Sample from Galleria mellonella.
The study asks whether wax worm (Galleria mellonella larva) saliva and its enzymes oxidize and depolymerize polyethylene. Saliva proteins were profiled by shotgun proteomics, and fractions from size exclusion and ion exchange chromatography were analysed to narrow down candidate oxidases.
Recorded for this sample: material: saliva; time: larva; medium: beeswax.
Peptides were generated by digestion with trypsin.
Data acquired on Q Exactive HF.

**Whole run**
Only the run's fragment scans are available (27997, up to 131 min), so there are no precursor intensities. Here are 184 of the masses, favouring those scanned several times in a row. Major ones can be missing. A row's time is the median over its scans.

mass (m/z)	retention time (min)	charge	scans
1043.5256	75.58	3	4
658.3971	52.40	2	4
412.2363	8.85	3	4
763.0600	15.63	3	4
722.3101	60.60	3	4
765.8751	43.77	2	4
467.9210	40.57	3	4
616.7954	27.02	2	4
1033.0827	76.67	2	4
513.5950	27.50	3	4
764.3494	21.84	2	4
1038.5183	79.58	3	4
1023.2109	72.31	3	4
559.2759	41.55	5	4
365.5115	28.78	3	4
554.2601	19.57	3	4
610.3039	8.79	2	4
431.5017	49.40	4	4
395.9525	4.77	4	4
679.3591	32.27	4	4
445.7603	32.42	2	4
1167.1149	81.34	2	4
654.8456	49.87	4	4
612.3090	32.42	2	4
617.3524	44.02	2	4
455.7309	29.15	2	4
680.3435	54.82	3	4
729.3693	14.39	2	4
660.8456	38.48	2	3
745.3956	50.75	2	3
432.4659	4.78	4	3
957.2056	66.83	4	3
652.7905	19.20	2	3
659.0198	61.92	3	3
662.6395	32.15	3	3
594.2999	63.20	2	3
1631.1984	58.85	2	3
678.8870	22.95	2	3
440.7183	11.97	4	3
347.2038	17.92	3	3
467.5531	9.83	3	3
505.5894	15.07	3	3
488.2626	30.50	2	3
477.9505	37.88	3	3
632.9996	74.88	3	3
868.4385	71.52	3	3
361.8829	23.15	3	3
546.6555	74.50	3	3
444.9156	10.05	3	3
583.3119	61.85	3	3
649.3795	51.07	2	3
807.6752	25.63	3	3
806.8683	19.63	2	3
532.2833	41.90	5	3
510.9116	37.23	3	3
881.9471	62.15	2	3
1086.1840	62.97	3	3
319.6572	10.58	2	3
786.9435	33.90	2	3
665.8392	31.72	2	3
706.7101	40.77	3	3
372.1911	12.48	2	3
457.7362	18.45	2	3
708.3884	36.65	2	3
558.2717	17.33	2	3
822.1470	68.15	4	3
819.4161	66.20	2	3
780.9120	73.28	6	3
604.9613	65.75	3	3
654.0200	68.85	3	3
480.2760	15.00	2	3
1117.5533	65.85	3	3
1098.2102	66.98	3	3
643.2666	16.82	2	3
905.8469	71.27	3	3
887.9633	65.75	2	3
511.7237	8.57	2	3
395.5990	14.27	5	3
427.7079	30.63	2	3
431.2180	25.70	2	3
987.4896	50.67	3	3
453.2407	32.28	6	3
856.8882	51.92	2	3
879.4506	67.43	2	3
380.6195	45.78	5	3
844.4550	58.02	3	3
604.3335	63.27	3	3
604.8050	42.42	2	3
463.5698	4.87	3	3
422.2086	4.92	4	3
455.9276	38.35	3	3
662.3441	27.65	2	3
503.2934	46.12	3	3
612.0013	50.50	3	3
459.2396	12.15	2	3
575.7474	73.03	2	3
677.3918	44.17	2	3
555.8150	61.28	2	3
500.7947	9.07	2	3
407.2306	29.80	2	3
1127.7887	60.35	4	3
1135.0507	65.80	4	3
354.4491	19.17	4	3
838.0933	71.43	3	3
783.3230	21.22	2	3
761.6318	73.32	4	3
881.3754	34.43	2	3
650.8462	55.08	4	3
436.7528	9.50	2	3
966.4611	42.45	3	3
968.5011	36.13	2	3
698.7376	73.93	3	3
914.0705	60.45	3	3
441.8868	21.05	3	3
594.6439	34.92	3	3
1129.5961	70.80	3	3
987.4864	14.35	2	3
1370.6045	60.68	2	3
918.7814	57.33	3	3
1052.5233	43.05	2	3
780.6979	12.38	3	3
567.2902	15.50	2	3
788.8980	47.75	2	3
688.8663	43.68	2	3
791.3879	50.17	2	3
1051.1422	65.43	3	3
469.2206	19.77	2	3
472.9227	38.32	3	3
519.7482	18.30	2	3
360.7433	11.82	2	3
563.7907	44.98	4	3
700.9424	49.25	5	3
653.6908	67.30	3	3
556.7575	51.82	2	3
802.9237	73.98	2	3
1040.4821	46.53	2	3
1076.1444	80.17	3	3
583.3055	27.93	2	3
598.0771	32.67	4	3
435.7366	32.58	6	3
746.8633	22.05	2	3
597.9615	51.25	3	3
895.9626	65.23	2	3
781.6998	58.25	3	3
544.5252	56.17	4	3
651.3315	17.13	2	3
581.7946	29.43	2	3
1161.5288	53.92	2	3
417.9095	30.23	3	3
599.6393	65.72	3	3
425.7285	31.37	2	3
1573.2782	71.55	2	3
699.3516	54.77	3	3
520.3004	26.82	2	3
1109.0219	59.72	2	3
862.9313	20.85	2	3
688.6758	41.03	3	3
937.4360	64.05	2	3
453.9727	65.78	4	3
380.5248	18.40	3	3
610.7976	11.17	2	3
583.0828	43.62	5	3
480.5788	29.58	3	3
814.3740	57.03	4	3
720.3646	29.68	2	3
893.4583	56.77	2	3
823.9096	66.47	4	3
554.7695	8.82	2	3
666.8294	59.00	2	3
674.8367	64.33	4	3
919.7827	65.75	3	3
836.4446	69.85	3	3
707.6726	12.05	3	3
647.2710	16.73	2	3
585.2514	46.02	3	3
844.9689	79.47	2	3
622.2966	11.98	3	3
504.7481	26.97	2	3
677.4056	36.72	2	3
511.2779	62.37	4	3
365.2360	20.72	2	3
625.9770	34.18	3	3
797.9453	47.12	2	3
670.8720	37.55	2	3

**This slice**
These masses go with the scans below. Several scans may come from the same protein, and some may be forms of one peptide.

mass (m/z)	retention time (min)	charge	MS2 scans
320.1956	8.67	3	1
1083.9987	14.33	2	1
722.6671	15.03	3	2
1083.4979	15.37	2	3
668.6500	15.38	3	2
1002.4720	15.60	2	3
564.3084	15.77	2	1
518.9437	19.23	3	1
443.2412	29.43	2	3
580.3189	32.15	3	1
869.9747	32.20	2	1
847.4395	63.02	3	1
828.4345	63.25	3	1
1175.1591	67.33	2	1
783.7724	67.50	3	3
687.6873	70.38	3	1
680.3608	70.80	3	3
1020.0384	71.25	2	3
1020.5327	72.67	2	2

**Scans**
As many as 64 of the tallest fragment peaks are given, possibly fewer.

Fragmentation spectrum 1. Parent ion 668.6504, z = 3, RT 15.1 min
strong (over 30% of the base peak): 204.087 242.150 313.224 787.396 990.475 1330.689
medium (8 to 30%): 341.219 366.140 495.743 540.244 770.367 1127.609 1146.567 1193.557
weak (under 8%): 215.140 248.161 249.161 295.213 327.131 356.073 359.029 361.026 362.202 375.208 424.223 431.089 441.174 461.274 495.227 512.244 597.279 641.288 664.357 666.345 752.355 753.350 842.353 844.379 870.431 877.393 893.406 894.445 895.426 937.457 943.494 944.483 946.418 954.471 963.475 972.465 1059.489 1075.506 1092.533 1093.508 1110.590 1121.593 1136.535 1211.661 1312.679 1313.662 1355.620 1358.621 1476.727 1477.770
Annotated peaks: 204.087 HexNAc oxonium, 242.150 b3, 248.161 y2, 313.224 a4, 327.131 internal PND, 341.219 b4, 366.140 HexHexNAc oxonium, 441.174 internal PNDN, 461.274 y4, 540.244 internal PNDNV, 641.288 internal PNDNVT, 770.367 y7-NH3, 787.396 y7, 943.494 y9, 1127.609 Y0, 1330.689 Y1
Putative peptide: AIGVPNDN[Glycan:HexNAc2Hex2Fuc1]VTK
Certainty: very likely, 90%
Lower-ranked matches: none found

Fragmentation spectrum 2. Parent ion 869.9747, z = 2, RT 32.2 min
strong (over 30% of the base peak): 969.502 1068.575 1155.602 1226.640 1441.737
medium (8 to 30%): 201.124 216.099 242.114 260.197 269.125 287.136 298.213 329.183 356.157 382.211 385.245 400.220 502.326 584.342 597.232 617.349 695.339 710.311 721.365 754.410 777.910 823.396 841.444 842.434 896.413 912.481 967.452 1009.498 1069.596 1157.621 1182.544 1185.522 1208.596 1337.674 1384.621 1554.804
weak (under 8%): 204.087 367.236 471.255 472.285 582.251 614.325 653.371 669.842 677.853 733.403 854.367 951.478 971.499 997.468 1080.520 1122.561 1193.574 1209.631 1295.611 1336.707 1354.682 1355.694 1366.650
Annotated peaks: 201.124 internal LS, 216.099 internal SQ, 260.197 y2, 269.125 internal SQA-H2O, 287.136 internal SQA, 298.213 b3, 329.183 internal LSQ, 367.236 b4-H2O, 385.245 b4, 400.220 internal LSQA, 502.326 y4, 584.342 b6, 617.349 y5, 677.853 y13²⁺, 721.365 y14²⁺, 754.410 y6, 777.910 y15²⁺, 841.444 y7, 912.481 y8, 969.502 y9, 1068.575 y10, 1155.602 y11, 1226.640 y12, 1337.674 y13-NH3, 1366.650 b14, 1441.737 y14, 1554.804 y15
Putative peptide: ALLSQASVGASHDELLK
Certainty: near certain, 99%
Lower-ranked matches: none found

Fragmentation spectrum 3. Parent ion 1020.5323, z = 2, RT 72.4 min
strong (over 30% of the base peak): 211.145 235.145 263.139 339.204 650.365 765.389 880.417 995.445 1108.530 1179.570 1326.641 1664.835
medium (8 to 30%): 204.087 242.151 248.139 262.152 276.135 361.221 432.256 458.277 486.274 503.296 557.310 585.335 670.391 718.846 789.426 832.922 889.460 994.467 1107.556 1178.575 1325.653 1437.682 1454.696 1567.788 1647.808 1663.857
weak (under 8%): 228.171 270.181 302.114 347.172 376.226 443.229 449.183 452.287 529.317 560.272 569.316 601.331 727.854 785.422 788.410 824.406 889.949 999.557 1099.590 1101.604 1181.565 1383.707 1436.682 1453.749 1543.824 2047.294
Annotated peaks: 211.145 internal IP, 235.145 a2, 242.151 internal LQ, 248.139 internal QF-CO, 262.152 y2, 263.139 b2, 276.135 internal QF, 339.204 internal PLQ, 347.172 internal QFA, 361.221 y3, 376.226 b3, 432.256 y4, 452.287 internal IPLQ, 486.274 y5-NH3, 503.296 y5, 557.310 internal PLQFA, 650.365 y6, 670.391 internal PLQFAL, 718.846 y13-H2O²⁺, 727.854 y13²⁺, 765.389 y7, 824.406 y15-NH3²⁺, 832.922 y15²⁺, 880.417 y8, 889.460 y16²⁺, 995.445 y9, 1108.530 y10, 1179.570 y11, 1326.641 y12, 1436.682 y13-H2O, 1437.682 y13-NH3, 1454.696 y13, 1567.788 y14, 1647.808 y15-NH3, 1664.835 y15
Putative peptide: VYIPLQFALN[Deamidated]DDFAAVSR
Certainty: near certain, 99%
Lower-ranked matches: none found

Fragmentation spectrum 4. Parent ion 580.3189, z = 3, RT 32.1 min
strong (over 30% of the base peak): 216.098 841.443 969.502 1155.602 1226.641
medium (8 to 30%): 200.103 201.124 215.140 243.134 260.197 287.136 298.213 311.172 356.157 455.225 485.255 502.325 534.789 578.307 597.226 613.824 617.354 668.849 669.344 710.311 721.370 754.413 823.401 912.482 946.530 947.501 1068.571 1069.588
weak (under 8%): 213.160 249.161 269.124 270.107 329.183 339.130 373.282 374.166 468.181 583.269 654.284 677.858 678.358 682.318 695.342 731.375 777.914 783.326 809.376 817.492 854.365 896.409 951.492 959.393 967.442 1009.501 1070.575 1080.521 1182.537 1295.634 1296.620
Same neutral mass as scan 2, at another charge and at about the same time. Recurring here: that scan's y8, y9, y10, y11, y12, y13²⁺, y14²⁺ and y15²⁺.
Annotated peaks: 200.103 internal QA, 201.124 internal LS, 215.140 internal EL-CO, 216.098 internal SQ, 243.134 internal EL, 260.197 y2, 269.124 internal SQA-H2O, 287.136 internal SQA, 298.213 b3, 311.172 internal LSQ-H2O, 329.183 internal LSQ, 373.282 y3, 374.166 internal SQAS, 485.255 y9²⁺, 502.325 y4, 534.789 y10²⁺, 578.307 y11²⁺, 613.824 y12²⁺, 617.354 y5, 668.849 y13-H2O²⁺, 669.344 y13-NH3²⁺, 677.858 y13²⁺, 678.358 y13²⁺ iso1, 721.370 y14²⁺, 731.375 b15-H2O²⁺, 754.413 y6, 777.914 y15²⁺, 841.443 y7, 912.482 y8, 951.492 y9-H2O, 969.502 y9, 1068.571 y10, 1155.602 y11, 1226.641 y12
Putative peptide: ALLSQASVGASHDELLK
Certainty: near certain, 99%
Lower-ranked matches: none found

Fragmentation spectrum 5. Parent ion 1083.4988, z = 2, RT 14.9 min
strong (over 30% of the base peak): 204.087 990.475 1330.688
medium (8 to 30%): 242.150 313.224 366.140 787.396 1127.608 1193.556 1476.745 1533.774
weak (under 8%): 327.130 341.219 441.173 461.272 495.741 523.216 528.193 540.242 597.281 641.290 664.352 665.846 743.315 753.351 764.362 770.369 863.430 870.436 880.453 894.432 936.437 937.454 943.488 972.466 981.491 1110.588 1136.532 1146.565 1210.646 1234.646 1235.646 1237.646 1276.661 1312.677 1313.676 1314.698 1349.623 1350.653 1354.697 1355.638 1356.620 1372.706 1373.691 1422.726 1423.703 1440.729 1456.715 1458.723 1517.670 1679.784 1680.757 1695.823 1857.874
Annotated peaks: 204.087 HexNAc oxonium, 242.150 b3, 313.224 a4, 327.130 internal PND, 341.219 b4, 366.140 HexHexNAc oxonium, 441.173 internal PNDN, 461.272 y4, 528.193 Hex2HexNAc oxonium, 540.242 internal PNDNV, 641.290 internal PNDNVT, 665.846 Y1²⁺, 764.362 b8-NH3, 770.369 y7-NH3, 787.396 y7, 863.430 b9-NH3, 880.453 b9, 943.488 y9, 1127.608 Y0, 1330.688 Y1, 1476.745 Y1+Fuc, 1533.774 Y2, 1695.823 Y3, 1857.874 Y4
Putative peptide: AIGVPNDN[Glycan:HexNAc2Hex3Fuc1]VTK
Certainty: very likely, 90%
Lower-ranked matches: none found

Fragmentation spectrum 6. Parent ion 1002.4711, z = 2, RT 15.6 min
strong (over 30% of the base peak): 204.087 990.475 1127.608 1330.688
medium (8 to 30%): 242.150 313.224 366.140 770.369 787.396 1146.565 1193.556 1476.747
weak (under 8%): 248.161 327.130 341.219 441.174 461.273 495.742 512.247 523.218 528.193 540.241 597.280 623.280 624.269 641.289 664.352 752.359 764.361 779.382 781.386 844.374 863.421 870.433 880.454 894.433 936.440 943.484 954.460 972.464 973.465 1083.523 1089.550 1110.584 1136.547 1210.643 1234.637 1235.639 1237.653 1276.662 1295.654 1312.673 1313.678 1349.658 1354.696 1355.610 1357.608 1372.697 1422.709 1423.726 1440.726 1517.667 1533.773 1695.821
Annotated peaks: 204.087 HexNAc oxonium, 242.150 b3, 248.161 y2, 313.224 a4, 327.130 internal PND, 341.219 b4, 366.140 HexHexNAc oxonium, 441.174 internal PNDN, 461.273 y4, 528.193 Hex2HexNAc oxonium, 540.241 internal PNDNV, 641.289 internal PNDNVT, 764.361 b8-NH3, 770.369 y7-NH3, 781.386 b8, 787.396 y7, 863.421 b9-NH3, 880.454 b9, 943.484 y9, 1127.608 Y0, 1330.688 Y1, 1476.747 Y1+Fuc, 1533.773 Y2, 1695.821 Y3
Putative peptide: AIGVPNDN[Glycan:HexNAc2Hex2Fuc1]VTK
Certainty: very likely, 90%
Lower-ranked matches: none found

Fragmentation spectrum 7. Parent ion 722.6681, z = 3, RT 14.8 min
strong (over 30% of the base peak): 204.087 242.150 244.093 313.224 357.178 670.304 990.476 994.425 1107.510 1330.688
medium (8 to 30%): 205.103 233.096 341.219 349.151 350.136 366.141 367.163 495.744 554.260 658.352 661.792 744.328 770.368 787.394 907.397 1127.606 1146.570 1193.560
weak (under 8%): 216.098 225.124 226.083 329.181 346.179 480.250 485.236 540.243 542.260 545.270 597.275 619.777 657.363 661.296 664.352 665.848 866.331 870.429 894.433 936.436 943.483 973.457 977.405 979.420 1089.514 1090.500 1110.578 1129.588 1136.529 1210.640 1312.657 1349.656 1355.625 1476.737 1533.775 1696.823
Annotated peaks: 204.087 HexNAc oxonium, 242.150 b3, 313.224 a4, 341.219 b4, 366.141 HexHexNAc oxonium, 540.243 internal PNDNV, 665.848 Y1²⁺, 770.368 y7-NH3, 787.394 y7, 943.483 y9, 1127.606 Y0, 1330.688 Y1, 1476.737 Y1+Fuc, 1533.775 Y2
Putative peptide: AIGVPNDN[Glycan:HexNAc2Hex3Fuc1]VTK
Certainty: very likely, 90%
Lower-ranked matches: none found

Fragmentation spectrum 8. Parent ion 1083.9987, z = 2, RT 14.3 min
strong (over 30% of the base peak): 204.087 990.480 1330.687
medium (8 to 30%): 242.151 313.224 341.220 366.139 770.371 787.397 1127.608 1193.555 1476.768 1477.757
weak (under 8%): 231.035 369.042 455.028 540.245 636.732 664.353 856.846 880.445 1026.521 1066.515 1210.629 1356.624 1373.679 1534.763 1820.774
Annotated peaks: 204.087 HexNAc oxonium, 242.151 b3, 313.224 a4, 341.220 b4, 366.139 HexHexNAc oxonium, 540.245 internal PNDNV, 770.371 y7-NH3, 787.397 y7, 880.445 b9, 1127.608 Y0, 1330.687 Y1, 1476.768 Y1+Fuc
Putative peptide: AIGVPNDNVTK plus an N-glycan near 1038 Da; its composition is open, taking the precursor as the M+1 isotope peak
Certainty: very likely, 90%
Lower-ranked matches: none found

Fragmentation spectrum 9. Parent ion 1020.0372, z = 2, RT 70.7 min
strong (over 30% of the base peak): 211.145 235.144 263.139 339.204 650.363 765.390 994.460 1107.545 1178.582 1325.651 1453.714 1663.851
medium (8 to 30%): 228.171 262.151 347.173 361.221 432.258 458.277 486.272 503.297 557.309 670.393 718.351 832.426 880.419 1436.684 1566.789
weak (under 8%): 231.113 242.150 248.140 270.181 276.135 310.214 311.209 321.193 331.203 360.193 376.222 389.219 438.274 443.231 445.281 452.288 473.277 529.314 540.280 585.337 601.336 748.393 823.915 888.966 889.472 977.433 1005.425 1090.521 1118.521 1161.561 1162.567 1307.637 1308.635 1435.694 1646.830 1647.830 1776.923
Against scan 3, this peptide measures about 0.99 Da lighter. Shared peaks include that scan's b3, y2, y3, y4, y5, y6, y7 and y8. Shifted by that mass: that scan's y9 to 994.460, y10 to 1107.545, y11 to 1178.582, y12 to 1325.651, y13 to 1453.714.
Annotated peaks: 211.145 internal IP, 235.144 a2, 242.150 internal LQ, 248.140 internal QF-CO, 262.151 y2, 263.139 b2, 276.135 internal QF, 339.204 internal PLQ, 347.173 internal QFA, 361.221 y3, 376.222 b3, 389.219 internal LQF, 432.258 y4, 445.281 a4, 452.288 internal IPLQ, 473.277 b4, 486.272 y5-NH3, 503.297 y5, 557.309 internal PLQFA, 650.363 y6, 670.393 internal PLQFAL, 718.351 y13-H2O²⁺, 765.390 y7, 823.915 y15-NH3²⁺, 832.426 y15²⁺, 880.419 y8, 888.966 y16²⁺, 889.472 y16²⁺ iso1, 977.433 y9-NH3, 994.460 y9, 1090.521 y10-NH3, 1107.545 y10, 1161.561 y11-NH3, 1162.567 y11-NH3 iso1, 1178.582 y11, 1307.637 y12-H2O, 1308.635 y12-NH3, 1325.651 y12, 1435.694 y13-H2O, 1436.684 y13-NH3, 1453.714 y13, 1566.789 y14, 1646.830 y15-NH3, 1647.830 y15-NH3 iso1, 1663.851 y15, 1776.923 y16
Putative peptide: VYIPLQFALNDDFAAVSR
Certainty: near certain, 99%
Lower-ranked matches: none found

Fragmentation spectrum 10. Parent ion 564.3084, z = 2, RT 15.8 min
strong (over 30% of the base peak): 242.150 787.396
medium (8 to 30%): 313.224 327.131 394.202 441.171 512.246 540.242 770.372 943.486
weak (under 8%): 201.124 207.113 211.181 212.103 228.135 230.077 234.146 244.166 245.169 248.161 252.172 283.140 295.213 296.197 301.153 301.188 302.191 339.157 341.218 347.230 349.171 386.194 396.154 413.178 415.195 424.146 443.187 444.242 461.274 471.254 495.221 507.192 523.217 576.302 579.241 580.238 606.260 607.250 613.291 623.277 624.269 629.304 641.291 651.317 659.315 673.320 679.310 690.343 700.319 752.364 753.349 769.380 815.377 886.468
Annotated peaks: 201.124 internal VT, 212.103 internal PN, 230.077 internal ND, 242.150 b3, 248.161 y2, 313.224 a4, 327.131 internal PND, 341.218 b4, 347.230 y3, 394.202 y7²⁺, 441.171 internal PNDN, 443.187 internal NDNV, 444.242 y4-NH3, 461.274 y4, 540.242 internal PNDNV, 576.302 y5, 641.291 internal PNDNVT, 673.320 y6-NH3, 690.343 y6, 769.380 y7-H2O, 770.372 y7-NH3, 787.396 y7, 886.468 y8, 943.486 y9
Putative peptide: AIGVPNDNVTK
Certainty: near certain, 99%
Lower-ranked matches: none found

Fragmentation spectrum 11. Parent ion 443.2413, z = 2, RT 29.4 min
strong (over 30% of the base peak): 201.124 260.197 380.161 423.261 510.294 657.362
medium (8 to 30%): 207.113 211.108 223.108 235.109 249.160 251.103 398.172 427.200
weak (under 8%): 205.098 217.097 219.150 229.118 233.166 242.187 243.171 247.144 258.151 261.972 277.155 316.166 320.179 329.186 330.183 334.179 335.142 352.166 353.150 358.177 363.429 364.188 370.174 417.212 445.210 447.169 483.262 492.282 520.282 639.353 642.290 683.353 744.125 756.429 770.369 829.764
Annotated peaks: 201.124 a2, 207.113 internal FS-CO, 211.108 b2-H2O, 217.097 internal FS-H2O, 219.150 internal VF-CO, 223.108 internal SY-CO, 229.118 b2, 235.109 internal FS, 242.187 y2-H2O, 243.171 y2-NH3, 247.144 internal VF, 249.160 internal YL-CO, 251.103 internal SY, 260.197 y2, 277.155 internal YL, 316.166 internal VFS-H2O, 320.179 y5-H2O²⁺, 329.186 y5²⁺, 334.179 internal VFS, 358.177 b3-H2O, 364.188 internal SYL, 380.161 internal FSY-H2O, 398.172 internal FSY, 423.261 y3, 445.210 b4-H2O, 492.282 y4-H2O, 510.294 y4, 639.353 y5-H2O, 657.362 y5, 756.429 y6
Putative peptide: EVFSYLK
Certainty: near certain, 99%
Lower-ranked matches: none found

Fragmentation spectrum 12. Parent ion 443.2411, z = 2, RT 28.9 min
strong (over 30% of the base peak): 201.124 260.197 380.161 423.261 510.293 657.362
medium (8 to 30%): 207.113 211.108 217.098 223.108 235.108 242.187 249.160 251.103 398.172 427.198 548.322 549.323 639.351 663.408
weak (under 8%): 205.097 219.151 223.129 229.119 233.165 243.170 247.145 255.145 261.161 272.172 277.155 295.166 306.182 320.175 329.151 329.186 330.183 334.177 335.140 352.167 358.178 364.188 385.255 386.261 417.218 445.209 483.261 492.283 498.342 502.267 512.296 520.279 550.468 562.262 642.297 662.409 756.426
The same precursor as scan 11. Shared peaks include that scan's b2, y2, y3, y4, y5, y5²⁺ and y6.
Annotated peaks: 201.124 a2, 207.113 internal FS-CO, 211.108 b2-H2O, 217.098 internal FS-H2O, 219.151 internal VF-CO, 223.108 internal SY-CO, 229.119 b2, 235.108 internal FS, 242.187 y2-H2O, 243.170 y2-NH3, 247.145 internal VF, 249.160 internal YL-CO, 251.103 internal SY, 260.197 y2, 277.155 internal YL, 329.186 y5²⁺, 334.177 internal VFS, 358.178 b3-H2O, 364.188 internal SYL, 380.161 internal FSY-H2O, 398.172 internal FSY, 423.261 y3, 445.209 b4-H2O, 492.283 y4-H2O, 510.293 y4, 639.351 y5-H2O, 657.362 y5, 756.426 y6
Putative peptide: EVFSYLK
Certainty: near certain, 99%
Lower-ranked matches: none found

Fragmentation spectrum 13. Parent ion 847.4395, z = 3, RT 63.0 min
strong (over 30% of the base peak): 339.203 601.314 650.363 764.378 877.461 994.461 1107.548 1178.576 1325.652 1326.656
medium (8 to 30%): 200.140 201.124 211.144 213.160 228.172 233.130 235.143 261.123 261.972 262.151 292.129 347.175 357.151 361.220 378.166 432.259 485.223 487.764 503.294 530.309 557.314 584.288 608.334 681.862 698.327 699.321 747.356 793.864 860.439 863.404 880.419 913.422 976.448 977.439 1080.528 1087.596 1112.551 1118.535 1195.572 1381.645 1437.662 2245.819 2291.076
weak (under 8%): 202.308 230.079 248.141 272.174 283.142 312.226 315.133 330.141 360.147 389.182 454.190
Annotated peaks: 211.144 internal IP, 228.172 internal KV, 230.079 internal ND, 262.151 y2, 339.203 internal PLQ, 347.175 internal QFA, 361.220 y3, 432.259 y4, 485.223 b4-NH3, 487.764 b8²⁺, 503.294 y5, 584.288 b5-NH3, 601.314 b5, 608.334 b10²⁺, 650.363 y6, 681.862 b11²⁺, 747.356 b6-NH3, 764.378 b6, 860.439 b7-NH3, 877.461 b7, 880.419 y8, 976.448 y9-H2O, 977.439 y9-NH3, 994.461 y9, 1087.596 b9, 1107.548 y10, 1178.576 y11, 1325.652 y12, 1326.656 y12 iso1
Putative peptide: [Carbamidomethyl]-MANKVYIPLQFALNDDFAAVSR
Certainty: toss-up, 45%
Lower-ranked matches: MANK[Carbamidomethyl]VYIPLQFALNDDFAAVSR - long shot, 25%

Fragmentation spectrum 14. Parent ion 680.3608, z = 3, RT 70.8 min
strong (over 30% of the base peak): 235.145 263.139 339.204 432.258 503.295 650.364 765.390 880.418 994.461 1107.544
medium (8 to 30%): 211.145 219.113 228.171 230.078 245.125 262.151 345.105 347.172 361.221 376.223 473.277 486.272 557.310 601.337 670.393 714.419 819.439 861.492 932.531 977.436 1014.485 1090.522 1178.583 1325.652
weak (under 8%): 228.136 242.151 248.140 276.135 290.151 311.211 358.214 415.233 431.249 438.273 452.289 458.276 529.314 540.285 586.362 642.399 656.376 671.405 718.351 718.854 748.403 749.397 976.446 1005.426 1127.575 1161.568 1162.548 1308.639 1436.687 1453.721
The same neutral mass as scan 9, at another charge and at about the same time. Shared peaks include scan 9's y6, y7, y8, y9, y10, y11, y12 and y13.
Annotated peaks: 211.145 internal IP, 219.113 internal FA, 228.136 internal LN, 230.078 internal ND, 235.145 a2, 242.151 internal LQ, 248.140 internal QF-CO, 262.151 y2, 263.139 b2, 276.135 internal QF, 290.151 internal FAA, 339.204 internal PLQ, 345.105 internal NDD, 347.172 internal QFA, 358.214 b3-H2O, 361.221 y3, 376.223 b3, 415.233 y4-NH3, 432.258 y4, 452.289 internal IPLQ, 473.277 b4, 486.272 y5-NH3, 503.295 y5, 557.310 internal PLQFA, 586.362 b5, 650.364 y6, 670.393 internal PLQFAL, 714.419 b6, 718.351 y13-H2O²⁺, 718.854 y13-H2O²⁺ iso1, 765.390 y7, 861.492 b7, 880.418 y8, 932.531 b8, 976.446 y9-H2O, 977.436 y9-NH3, 994.461 y9, 1090.522 y10-NH3, 1107.544 y10, 1178.583 y11, 1325.652 y12, 1436.687 y13-NH3, 1453.721 y13
Putative peptide: VYIPLQFALNDDFAAVSR
Certainty: near certain, 99%
Lower-ranked matches: none found

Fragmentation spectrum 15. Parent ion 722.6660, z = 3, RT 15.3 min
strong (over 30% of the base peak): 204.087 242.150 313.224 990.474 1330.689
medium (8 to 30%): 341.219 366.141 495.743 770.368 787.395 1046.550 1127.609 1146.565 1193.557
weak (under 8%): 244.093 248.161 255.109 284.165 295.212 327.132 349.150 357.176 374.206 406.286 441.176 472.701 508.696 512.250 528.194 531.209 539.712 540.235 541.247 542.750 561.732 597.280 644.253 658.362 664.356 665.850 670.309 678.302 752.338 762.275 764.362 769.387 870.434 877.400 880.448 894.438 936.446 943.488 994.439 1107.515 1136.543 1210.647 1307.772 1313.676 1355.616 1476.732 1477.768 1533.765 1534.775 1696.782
Annotated peaks: 204.087 HexNAc oxonium, 242.150 b3, 248.161 y2, 313.224 a4, 327.132 internal PND, 341.219 b4, 366.141 HexHexNAc oxonium, 441.176 internal PNDN, 528.194 Hex2HexNAc oxonium, 665.850 Y1²⁺, 764.362 b8-NH3, 769.387 y7-H2O, 770.368 y7-NH3, 787.395 y7, 880.448 b9, 943.488 y9, 1127.609 Y0, 1330.689 Y1, 1476.732 Y1+Fuc, 1533.765 Y2, 1534.775 Y2 iso1
Putative peptide: AIGVPNDN[Glycan:HexNAc2Hex3Fuc1]VTK
Certainty: very likely, 90%
Lower-ranked matches: none found

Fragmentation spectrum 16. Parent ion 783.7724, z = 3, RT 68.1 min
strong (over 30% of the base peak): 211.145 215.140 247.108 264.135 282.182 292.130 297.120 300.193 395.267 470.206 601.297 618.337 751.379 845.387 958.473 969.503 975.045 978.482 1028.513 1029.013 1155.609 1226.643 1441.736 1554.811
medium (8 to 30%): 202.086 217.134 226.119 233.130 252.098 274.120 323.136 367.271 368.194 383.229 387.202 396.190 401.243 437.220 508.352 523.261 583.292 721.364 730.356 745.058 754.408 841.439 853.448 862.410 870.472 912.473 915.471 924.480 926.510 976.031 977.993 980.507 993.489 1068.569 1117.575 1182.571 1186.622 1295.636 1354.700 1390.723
Relative to scan 4, this peptide measures about 610.36 Da heavier. The peaks in common include that scan's y6, y7, y8, y9, y10, y11, y12 and y14²⁺.
Annotated peaks: 282.182 b3-H2O, 300.193 b3, 383.229 b4-H2O, 395.267 internal PLAL, 401.243 b4, 508.352 internal PLALL, 721.364 y14²⁺, 754.408 y6, 841.439 y7, 912.473 y8, 924.480 b19²⁺, 926.510 y18²⁺, 969.503 y9, 975.045 y19²⁺, 980.507 b20-NH3²⁺, 1068.569 y10, 1155.609 y11, 1226.643 y12, 1354.700 y13, 1441.736 y14, 1554.811 y15
Putative peptide: SVLTPLALLSQASVGASHDELLK
Certainty: near certain, 99%
Lower-ranked matches: none found

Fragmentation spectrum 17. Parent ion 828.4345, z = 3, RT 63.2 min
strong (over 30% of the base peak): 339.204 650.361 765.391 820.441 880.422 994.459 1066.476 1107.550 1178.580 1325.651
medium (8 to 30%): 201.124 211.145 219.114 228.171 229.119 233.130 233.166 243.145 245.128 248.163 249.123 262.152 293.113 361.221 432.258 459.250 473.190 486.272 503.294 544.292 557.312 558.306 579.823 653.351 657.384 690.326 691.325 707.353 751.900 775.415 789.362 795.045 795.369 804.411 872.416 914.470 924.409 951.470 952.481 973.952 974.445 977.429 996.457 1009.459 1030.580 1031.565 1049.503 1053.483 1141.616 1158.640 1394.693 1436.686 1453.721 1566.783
Compared with scan 14, this peptide measures about 444.22 Da heavier. Recurring here: that scan's y6, y7, y8, y9, y10, y11, y12 and y13. Moved by the same mass: scan 14's b2 to 707.353 (b6 here), b3 to 820.441 (b7 here), b5 to 1030.580 (b9 here), b6 to 1158.640 (b10 here).
Annotated peaks: 211.145 internal IP, 219.114 internal FA, 228.171 internal KV, 243.145 y5-H2O²⁺, 245.128 y2-NH3, 262.152 y2, 339.204 internal PLQ, 361.221 y3, 432.258 y4, 459.250 b8²⁺, 486.272 y5-NH3, 503.294 y5, 544.292 b5, 557.312 internal PLQFA, 579.823 b10²⁺, 650.361 y6, 653.351 b11²⁺, 690.326 b6-NH3, 707.353 b6, 765.391 y7, 820.441 b7, 880.422 y8, 977.429 y9-NH3, 994.459 y9, 1030.580 b9, 1107.550 y10, 1141.616 b10-NH3, 1158.640 b10, 1178.580 y11, 1325.651 y12, 1436.686 y13-NH3, 1453.721 y13, 1566.783 y14
Putative peptide: MANKVYIPLQFALNDDFAAVSR
Certainty: near certain, 99%
Lower-ranked matches: none found

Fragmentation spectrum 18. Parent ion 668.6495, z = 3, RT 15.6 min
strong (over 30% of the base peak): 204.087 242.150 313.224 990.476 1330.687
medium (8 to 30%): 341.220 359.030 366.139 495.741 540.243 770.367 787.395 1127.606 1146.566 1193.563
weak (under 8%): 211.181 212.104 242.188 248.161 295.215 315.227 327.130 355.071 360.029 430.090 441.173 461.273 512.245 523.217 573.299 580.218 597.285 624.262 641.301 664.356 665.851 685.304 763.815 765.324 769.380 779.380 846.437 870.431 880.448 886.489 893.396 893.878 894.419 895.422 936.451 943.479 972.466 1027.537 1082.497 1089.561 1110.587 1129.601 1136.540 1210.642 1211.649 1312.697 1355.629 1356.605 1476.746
Annotated peaks: 204.087 HexNAc oxonium, 212.104 internal PN, 242.150 b3, 248.161 y2, 313.224 a4, 327.130 internal PND, 341.220 b4, 366.139 HexHexNAc oxonium, 441.173 internal PNDN, 461.273 y4, 540.243 internal PNDNV, 665.851 Y1²⁺, 769.380 y7-H2O, 770.367 y7-NH3, 787.395 y7, 880.448 b9, 943.479 y9, 1127.606 Y0, 1330.687 Y1, 1476.746 Y1+Fuc
Putative peptide: AIGVPNDN[Glycan:HexNAc2Hex2Fuc1]VTK
Certainty: very likely, 90%
Lower-ranked matches: none found

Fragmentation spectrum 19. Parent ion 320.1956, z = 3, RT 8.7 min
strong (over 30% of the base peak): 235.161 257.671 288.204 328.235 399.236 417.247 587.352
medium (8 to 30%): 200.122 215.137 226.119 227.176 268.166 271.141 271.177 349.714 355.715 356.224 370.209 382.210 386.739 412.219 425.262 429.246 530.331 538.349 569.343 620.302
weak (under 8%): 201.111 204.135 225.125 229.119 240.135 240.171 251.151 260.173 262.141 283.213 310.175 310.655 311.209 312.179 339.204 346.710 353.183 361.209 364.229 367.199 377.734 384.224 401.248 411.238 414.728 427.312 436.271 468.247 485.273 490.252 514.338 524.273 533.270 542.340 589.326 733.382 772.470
Annotated peaks: 200.122 y3-H2O²⁺, 271.177 y2-NH3, 288.204 y2, 377.734 y6-H2O²⁺, 386.739 y6²⁺, 399.236 y3-H2O, 411.238 b4-H2O, 412.219 b4-NH3, 417.247 y3, 429.246 b4, 436.271 y7²⁺, 485.273 internal K[Carbamidomethyl]GIE, 530.331 y4, 569.343 y5-H2O, 587.352 y5, 772.470 y6
Putative peptide: SVK[Carbamidomethyl]GIELR
Certainty: very likely, 90%
Lower-ranked matches: none found

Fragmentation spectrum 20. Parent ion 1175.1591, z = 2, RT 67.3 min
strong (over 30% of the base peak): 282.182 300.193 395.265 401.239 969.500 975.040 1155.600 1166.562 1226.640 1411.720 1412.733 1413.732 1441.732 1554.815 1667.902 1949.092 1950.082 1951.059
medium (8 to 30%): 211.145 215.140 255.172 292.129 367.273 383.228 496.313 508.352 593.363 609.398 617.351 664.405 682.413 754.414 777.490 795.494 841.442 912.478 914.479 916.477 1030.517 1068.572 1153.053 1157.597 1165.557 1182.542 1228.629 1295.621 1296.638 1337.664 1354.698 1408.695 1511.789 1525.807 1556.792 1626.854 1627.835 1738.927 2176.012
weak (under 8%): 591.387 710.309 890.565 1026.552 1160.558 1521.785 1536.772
Same neutral mass as scan 16, at another charge. The peaks in common include that scan's y9, y10, y11, y12, y13, y14, y15 and y19²⁺.
Annotated peaks: 211.145 internal PL, 215.140 internal LT, 282.182 b3-H2O, 300.193 b3, 383.228 b4-H2O, 395.265 internal PLAL, 401.239 b4, 508.352 internal PLALL, 593.363 b6-H2O, 617.351 y5, 664.405 b7-H2O, 682.413 b7, 754.414 y6, 777.490 b8-H2O, 795.494 b8, 841.442 y7, 890.565 b9-H2O, 912.478 y8, 969.500 y9, 975.040 y19²⁺, 1068.572 y10, 1155.600 y11, 1226.640 y12, 1337.664 y13-NH3, 1354.698 y13, 1441.732 y14, 1554.815 y15, 1667.902 y16, 1738.927 y17, 1949.092 y19, 1950.082 y19 iso1
Putative peptide: SVLTPLALLSQASVGASHDELLK
Certainty: near certain, 99%
Lower-ranked matches: none found

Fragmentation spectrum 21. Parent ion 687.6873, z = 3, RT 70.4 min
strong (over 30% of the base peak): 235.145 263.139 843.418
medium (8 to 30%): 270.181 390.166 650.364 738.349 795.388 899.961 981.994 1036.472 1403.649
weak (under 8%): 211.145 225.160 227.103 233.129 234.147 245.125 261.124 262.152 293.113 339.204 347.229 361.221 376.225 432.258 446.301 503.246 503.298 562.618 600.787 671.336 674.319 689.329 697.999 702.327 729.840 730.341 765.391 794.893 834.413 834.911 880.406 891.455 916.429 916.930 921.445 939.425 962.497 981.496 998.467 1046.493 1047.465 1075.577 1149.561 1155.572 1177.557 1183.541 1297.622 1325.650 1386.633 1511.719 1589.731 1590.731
Against scan 14, this peptide measures about 21.98 Da heavier. The peaks in common include scan 14's b2, b3, y2, y3, y4, y5, y6 and y7.
Annotated peaks: 211.145 internal IP, 235.145 a2, 262.152 y2, 263.139 b2, 339.204 internal PLQ, 361.221 y3, 376.225 b3, 432.258 y4, 503.298 y5, 562.618 y15³⁺, 600.787 y11²⁺, 650.364 y6, 674.319 y12²⁺, 729.840 y13-NH3²⁺, 730.341 y13-NH3²⁺ iso1, 738.349 y13²⁺, 765.391 y7, 794.893 y14²⁺, 795.388 y14²⁺ iso1, 834.413 y15-H2O²⁺, 834.911 y15-NH3²⁺, 843.418 y15²⁺, 891.455 y16-NH3²⁺, 899.961 y16²⁺, 981.496 y17²⁺, 981.994 y17²⁺ iso1, 1183.541 y11-NH3
Putative peptide: VYIPLQFALNDDFAAVSR plus a sodium ion in place of a proton (+21.982 Da), site not determined
Certainty: very likely, 90%
Lower-ranked matches: none found

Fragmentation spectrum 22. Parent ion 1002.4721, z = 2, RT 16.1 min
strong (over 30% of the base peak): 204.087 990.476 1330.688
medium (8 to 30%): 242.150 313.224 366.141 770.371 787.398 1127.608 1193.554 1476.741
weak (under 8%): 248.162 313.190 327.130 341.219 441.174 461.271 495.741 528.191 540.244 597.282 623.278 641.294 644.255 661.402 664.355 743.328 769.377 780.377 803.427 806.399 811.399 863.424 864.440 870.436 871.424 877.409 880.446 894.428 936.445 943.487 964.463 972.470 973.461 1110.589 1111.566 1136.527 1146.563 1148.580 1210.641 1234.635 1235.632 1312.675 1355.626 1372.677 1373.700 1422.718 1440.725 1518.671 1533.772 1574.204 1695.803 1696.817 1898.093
Annotated peaks: 204.087 HexNAc oxonium, 242.150 b3, 248.162 y2, 313.224 a4, 327.130 internal PND, 341.219 b4, 366.141 HexHexNAc oxonium, 441.174 internal PNDN, 461.271 y4, 528.191 Hex2HexNAc oxonium, 540.244 internal PNDNV, 641.294 internal PNDNVT, 769.377 y7-H2O, 770.371 y7-NH3, 787.398 y7, 863.424 b9-NH3, 880.446 b9, 943.487 y9, 964.463 b10-NH3, 1127.608 Y0, 1330.688 Y1, 1476.741 Y1+Fuc, 1533.772 Y2, 1695.803 Y3, 1696.817 Y3 iso1
Putative peptide: AIGVPNDN[Glycan:HexNAc2Hex2Fuc1]VTK
Certainty: very likely, 90%
Lower-ranked matches: none found

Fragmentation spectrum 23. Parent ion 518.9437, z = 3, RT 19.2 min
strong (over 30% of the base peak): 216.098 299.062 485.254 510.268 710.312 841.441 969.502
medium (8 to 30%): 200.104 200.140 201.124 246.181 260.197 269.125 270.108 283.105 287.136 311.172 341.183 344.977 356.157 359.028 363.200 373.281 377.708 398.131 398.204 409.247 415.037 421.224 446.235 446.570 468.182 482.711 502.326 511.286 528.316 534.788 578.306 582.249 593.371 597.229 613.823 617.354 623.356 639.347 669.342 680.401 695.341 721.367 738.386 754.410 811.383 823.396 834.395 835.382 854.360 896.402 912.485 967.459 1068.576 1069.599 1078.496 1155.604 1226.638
Relative to scan 2, the neutral mass is about 184.13 Da lighter. The peaks in common include scan 2's y6, y7, y8, y9, y10, y11, y12 and y14²⁺. Shifted by that mass: that scan's b4 to 201.124 (b2 here).
Annotated peaks: 200.104 internal QA, 201.124 b2, 216.098 internal SQ, 260.197 y2, 269.125 internal SQA-H2O, 287.136 internal SQA, 311.172 b3-H2O, 373.281 y3, 377.708 y6²⁺, 421.224 y7²⁺, 485.254 y9²⁺, 502.326 y4, 534.788 y10²⁺, 578.306 y11²⁺, 613.823 y12²⁺, 617.354 y5, 669.342 y13-NH3²⁺, 721.367 y14²⁺, 754.410 y6, 841.441 y7, 912.485 y8, 969.502 y9, 1068.576 y10, 1155.604 y11, 1226.638 y12
Putative peptide: LSQASVGASHDELLK
Certainty: near certain, 99%
Lower-ranked matches: none found

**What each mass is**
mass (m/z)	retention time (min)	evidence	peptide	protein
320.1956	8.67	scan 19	SVK[Carbamidomethyl]GIELR	Alaserpin isoform X7 (A0A6J1WD23)
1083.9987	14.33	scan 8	AIGVPNDNVTK with an N-glycan of about 1038 Da, composition not settled, taking the precursor as the M+1 isotope peak	Alaserpin isoform X7 (A0A6J1WD23)
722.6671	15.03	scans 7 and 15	AIGVPNDN[Glycan:HexNAc2Hex3Fuc1]VTK	Alaserpin isoform X7 (A0A6J1WD23)
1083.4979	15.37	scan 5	AIGVPNDN[Glycan:HexNAc2Hex3Fuc1]VTK	Alaserpin isoform X7 (A0A6J1WD23)
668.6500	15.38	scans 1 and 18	AIGVPNDN[Glycan:HexNAc2Hex2Fuc1]VTK	Alaserpin isoform X7 (A0A6J1WD23)
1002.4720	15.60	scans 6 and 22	AIGVPNDN[Glycan:HexNAc2Hex2Fuc1]VTK	Alaserpin isoform X7 (A0A6J1WD23)
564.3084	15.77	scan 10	AIGVPNDNVTK	Alaserpin isoform X7 (A0A6J1WD23)
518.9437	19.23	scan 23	LSQASVGASHDELLK	Alaserpin isoform X7 (A0A6J1WD23)
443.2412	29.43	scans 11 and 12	EVFSYLK	Alaserpin isoform X7 (A0A6J1WD23)
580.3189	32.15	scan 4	ALLSQASVGASHDELLK	Alaserpin isoform X7 (A0A6J1WD23)
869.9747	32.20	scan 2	ALLSQASVGASHDELLK	Alaserpin isoform X7 (A0A6J1WD23)
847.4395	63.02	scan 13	[Carbamidomethyl]-MANKVYIPLQFALNDDFAAVSR (only a guess)	Alaserpin isoform X7 (A0A6J1WD23), if the peptide is right
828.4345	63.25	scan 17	MANKVYIPLQFALNDDFAAVSR	Alaserpin isoform X7 (A0A6J1WD23)
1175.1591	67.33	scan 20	SVLTPLALLSQASVGASHDELLK	Alaserpin isoform X7 (A0A6J1WD23)
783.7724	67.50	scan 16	SVLTPLALLSQASVGASHDELLK	Alaserpin isoform X7 (A0A6J1WD23)
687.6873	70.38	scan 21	VYIPLQFALNDDFAAVSR plus a sodium ion in place of a proton (+21.982 Da), site not determined	Alaserpin isoform X7 (A0A6J1WD23)
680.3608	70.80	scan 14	VYIPLQFALNDDFAAVSR	Alaserpin isoform X7 (A0A6J1WD23)
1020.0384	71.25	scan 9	VYIPLQFALNDDFAAVSR	Alaserpin isoform X7 (A0A6J1WD23)
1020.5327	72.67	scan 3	VYIPLQFALN[Deamidated]DDFAAVSR	Alaserpin isoform X7 (A0A6J1WD23)

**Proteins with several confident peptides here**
- Scans 1, 2, 3, 4, 5, 6, 7, 8, 9, 10, 11, 12, 14, 15, 16, 17, 18, 19, 20, 21, 22 and 23: 8 peptides of Alaserpin isoform X7 (LOC113511617, A0A6J1WD23). These scans cover residues 57-97 and 102-131 of its 396 residues. Scan 13 may belong here too.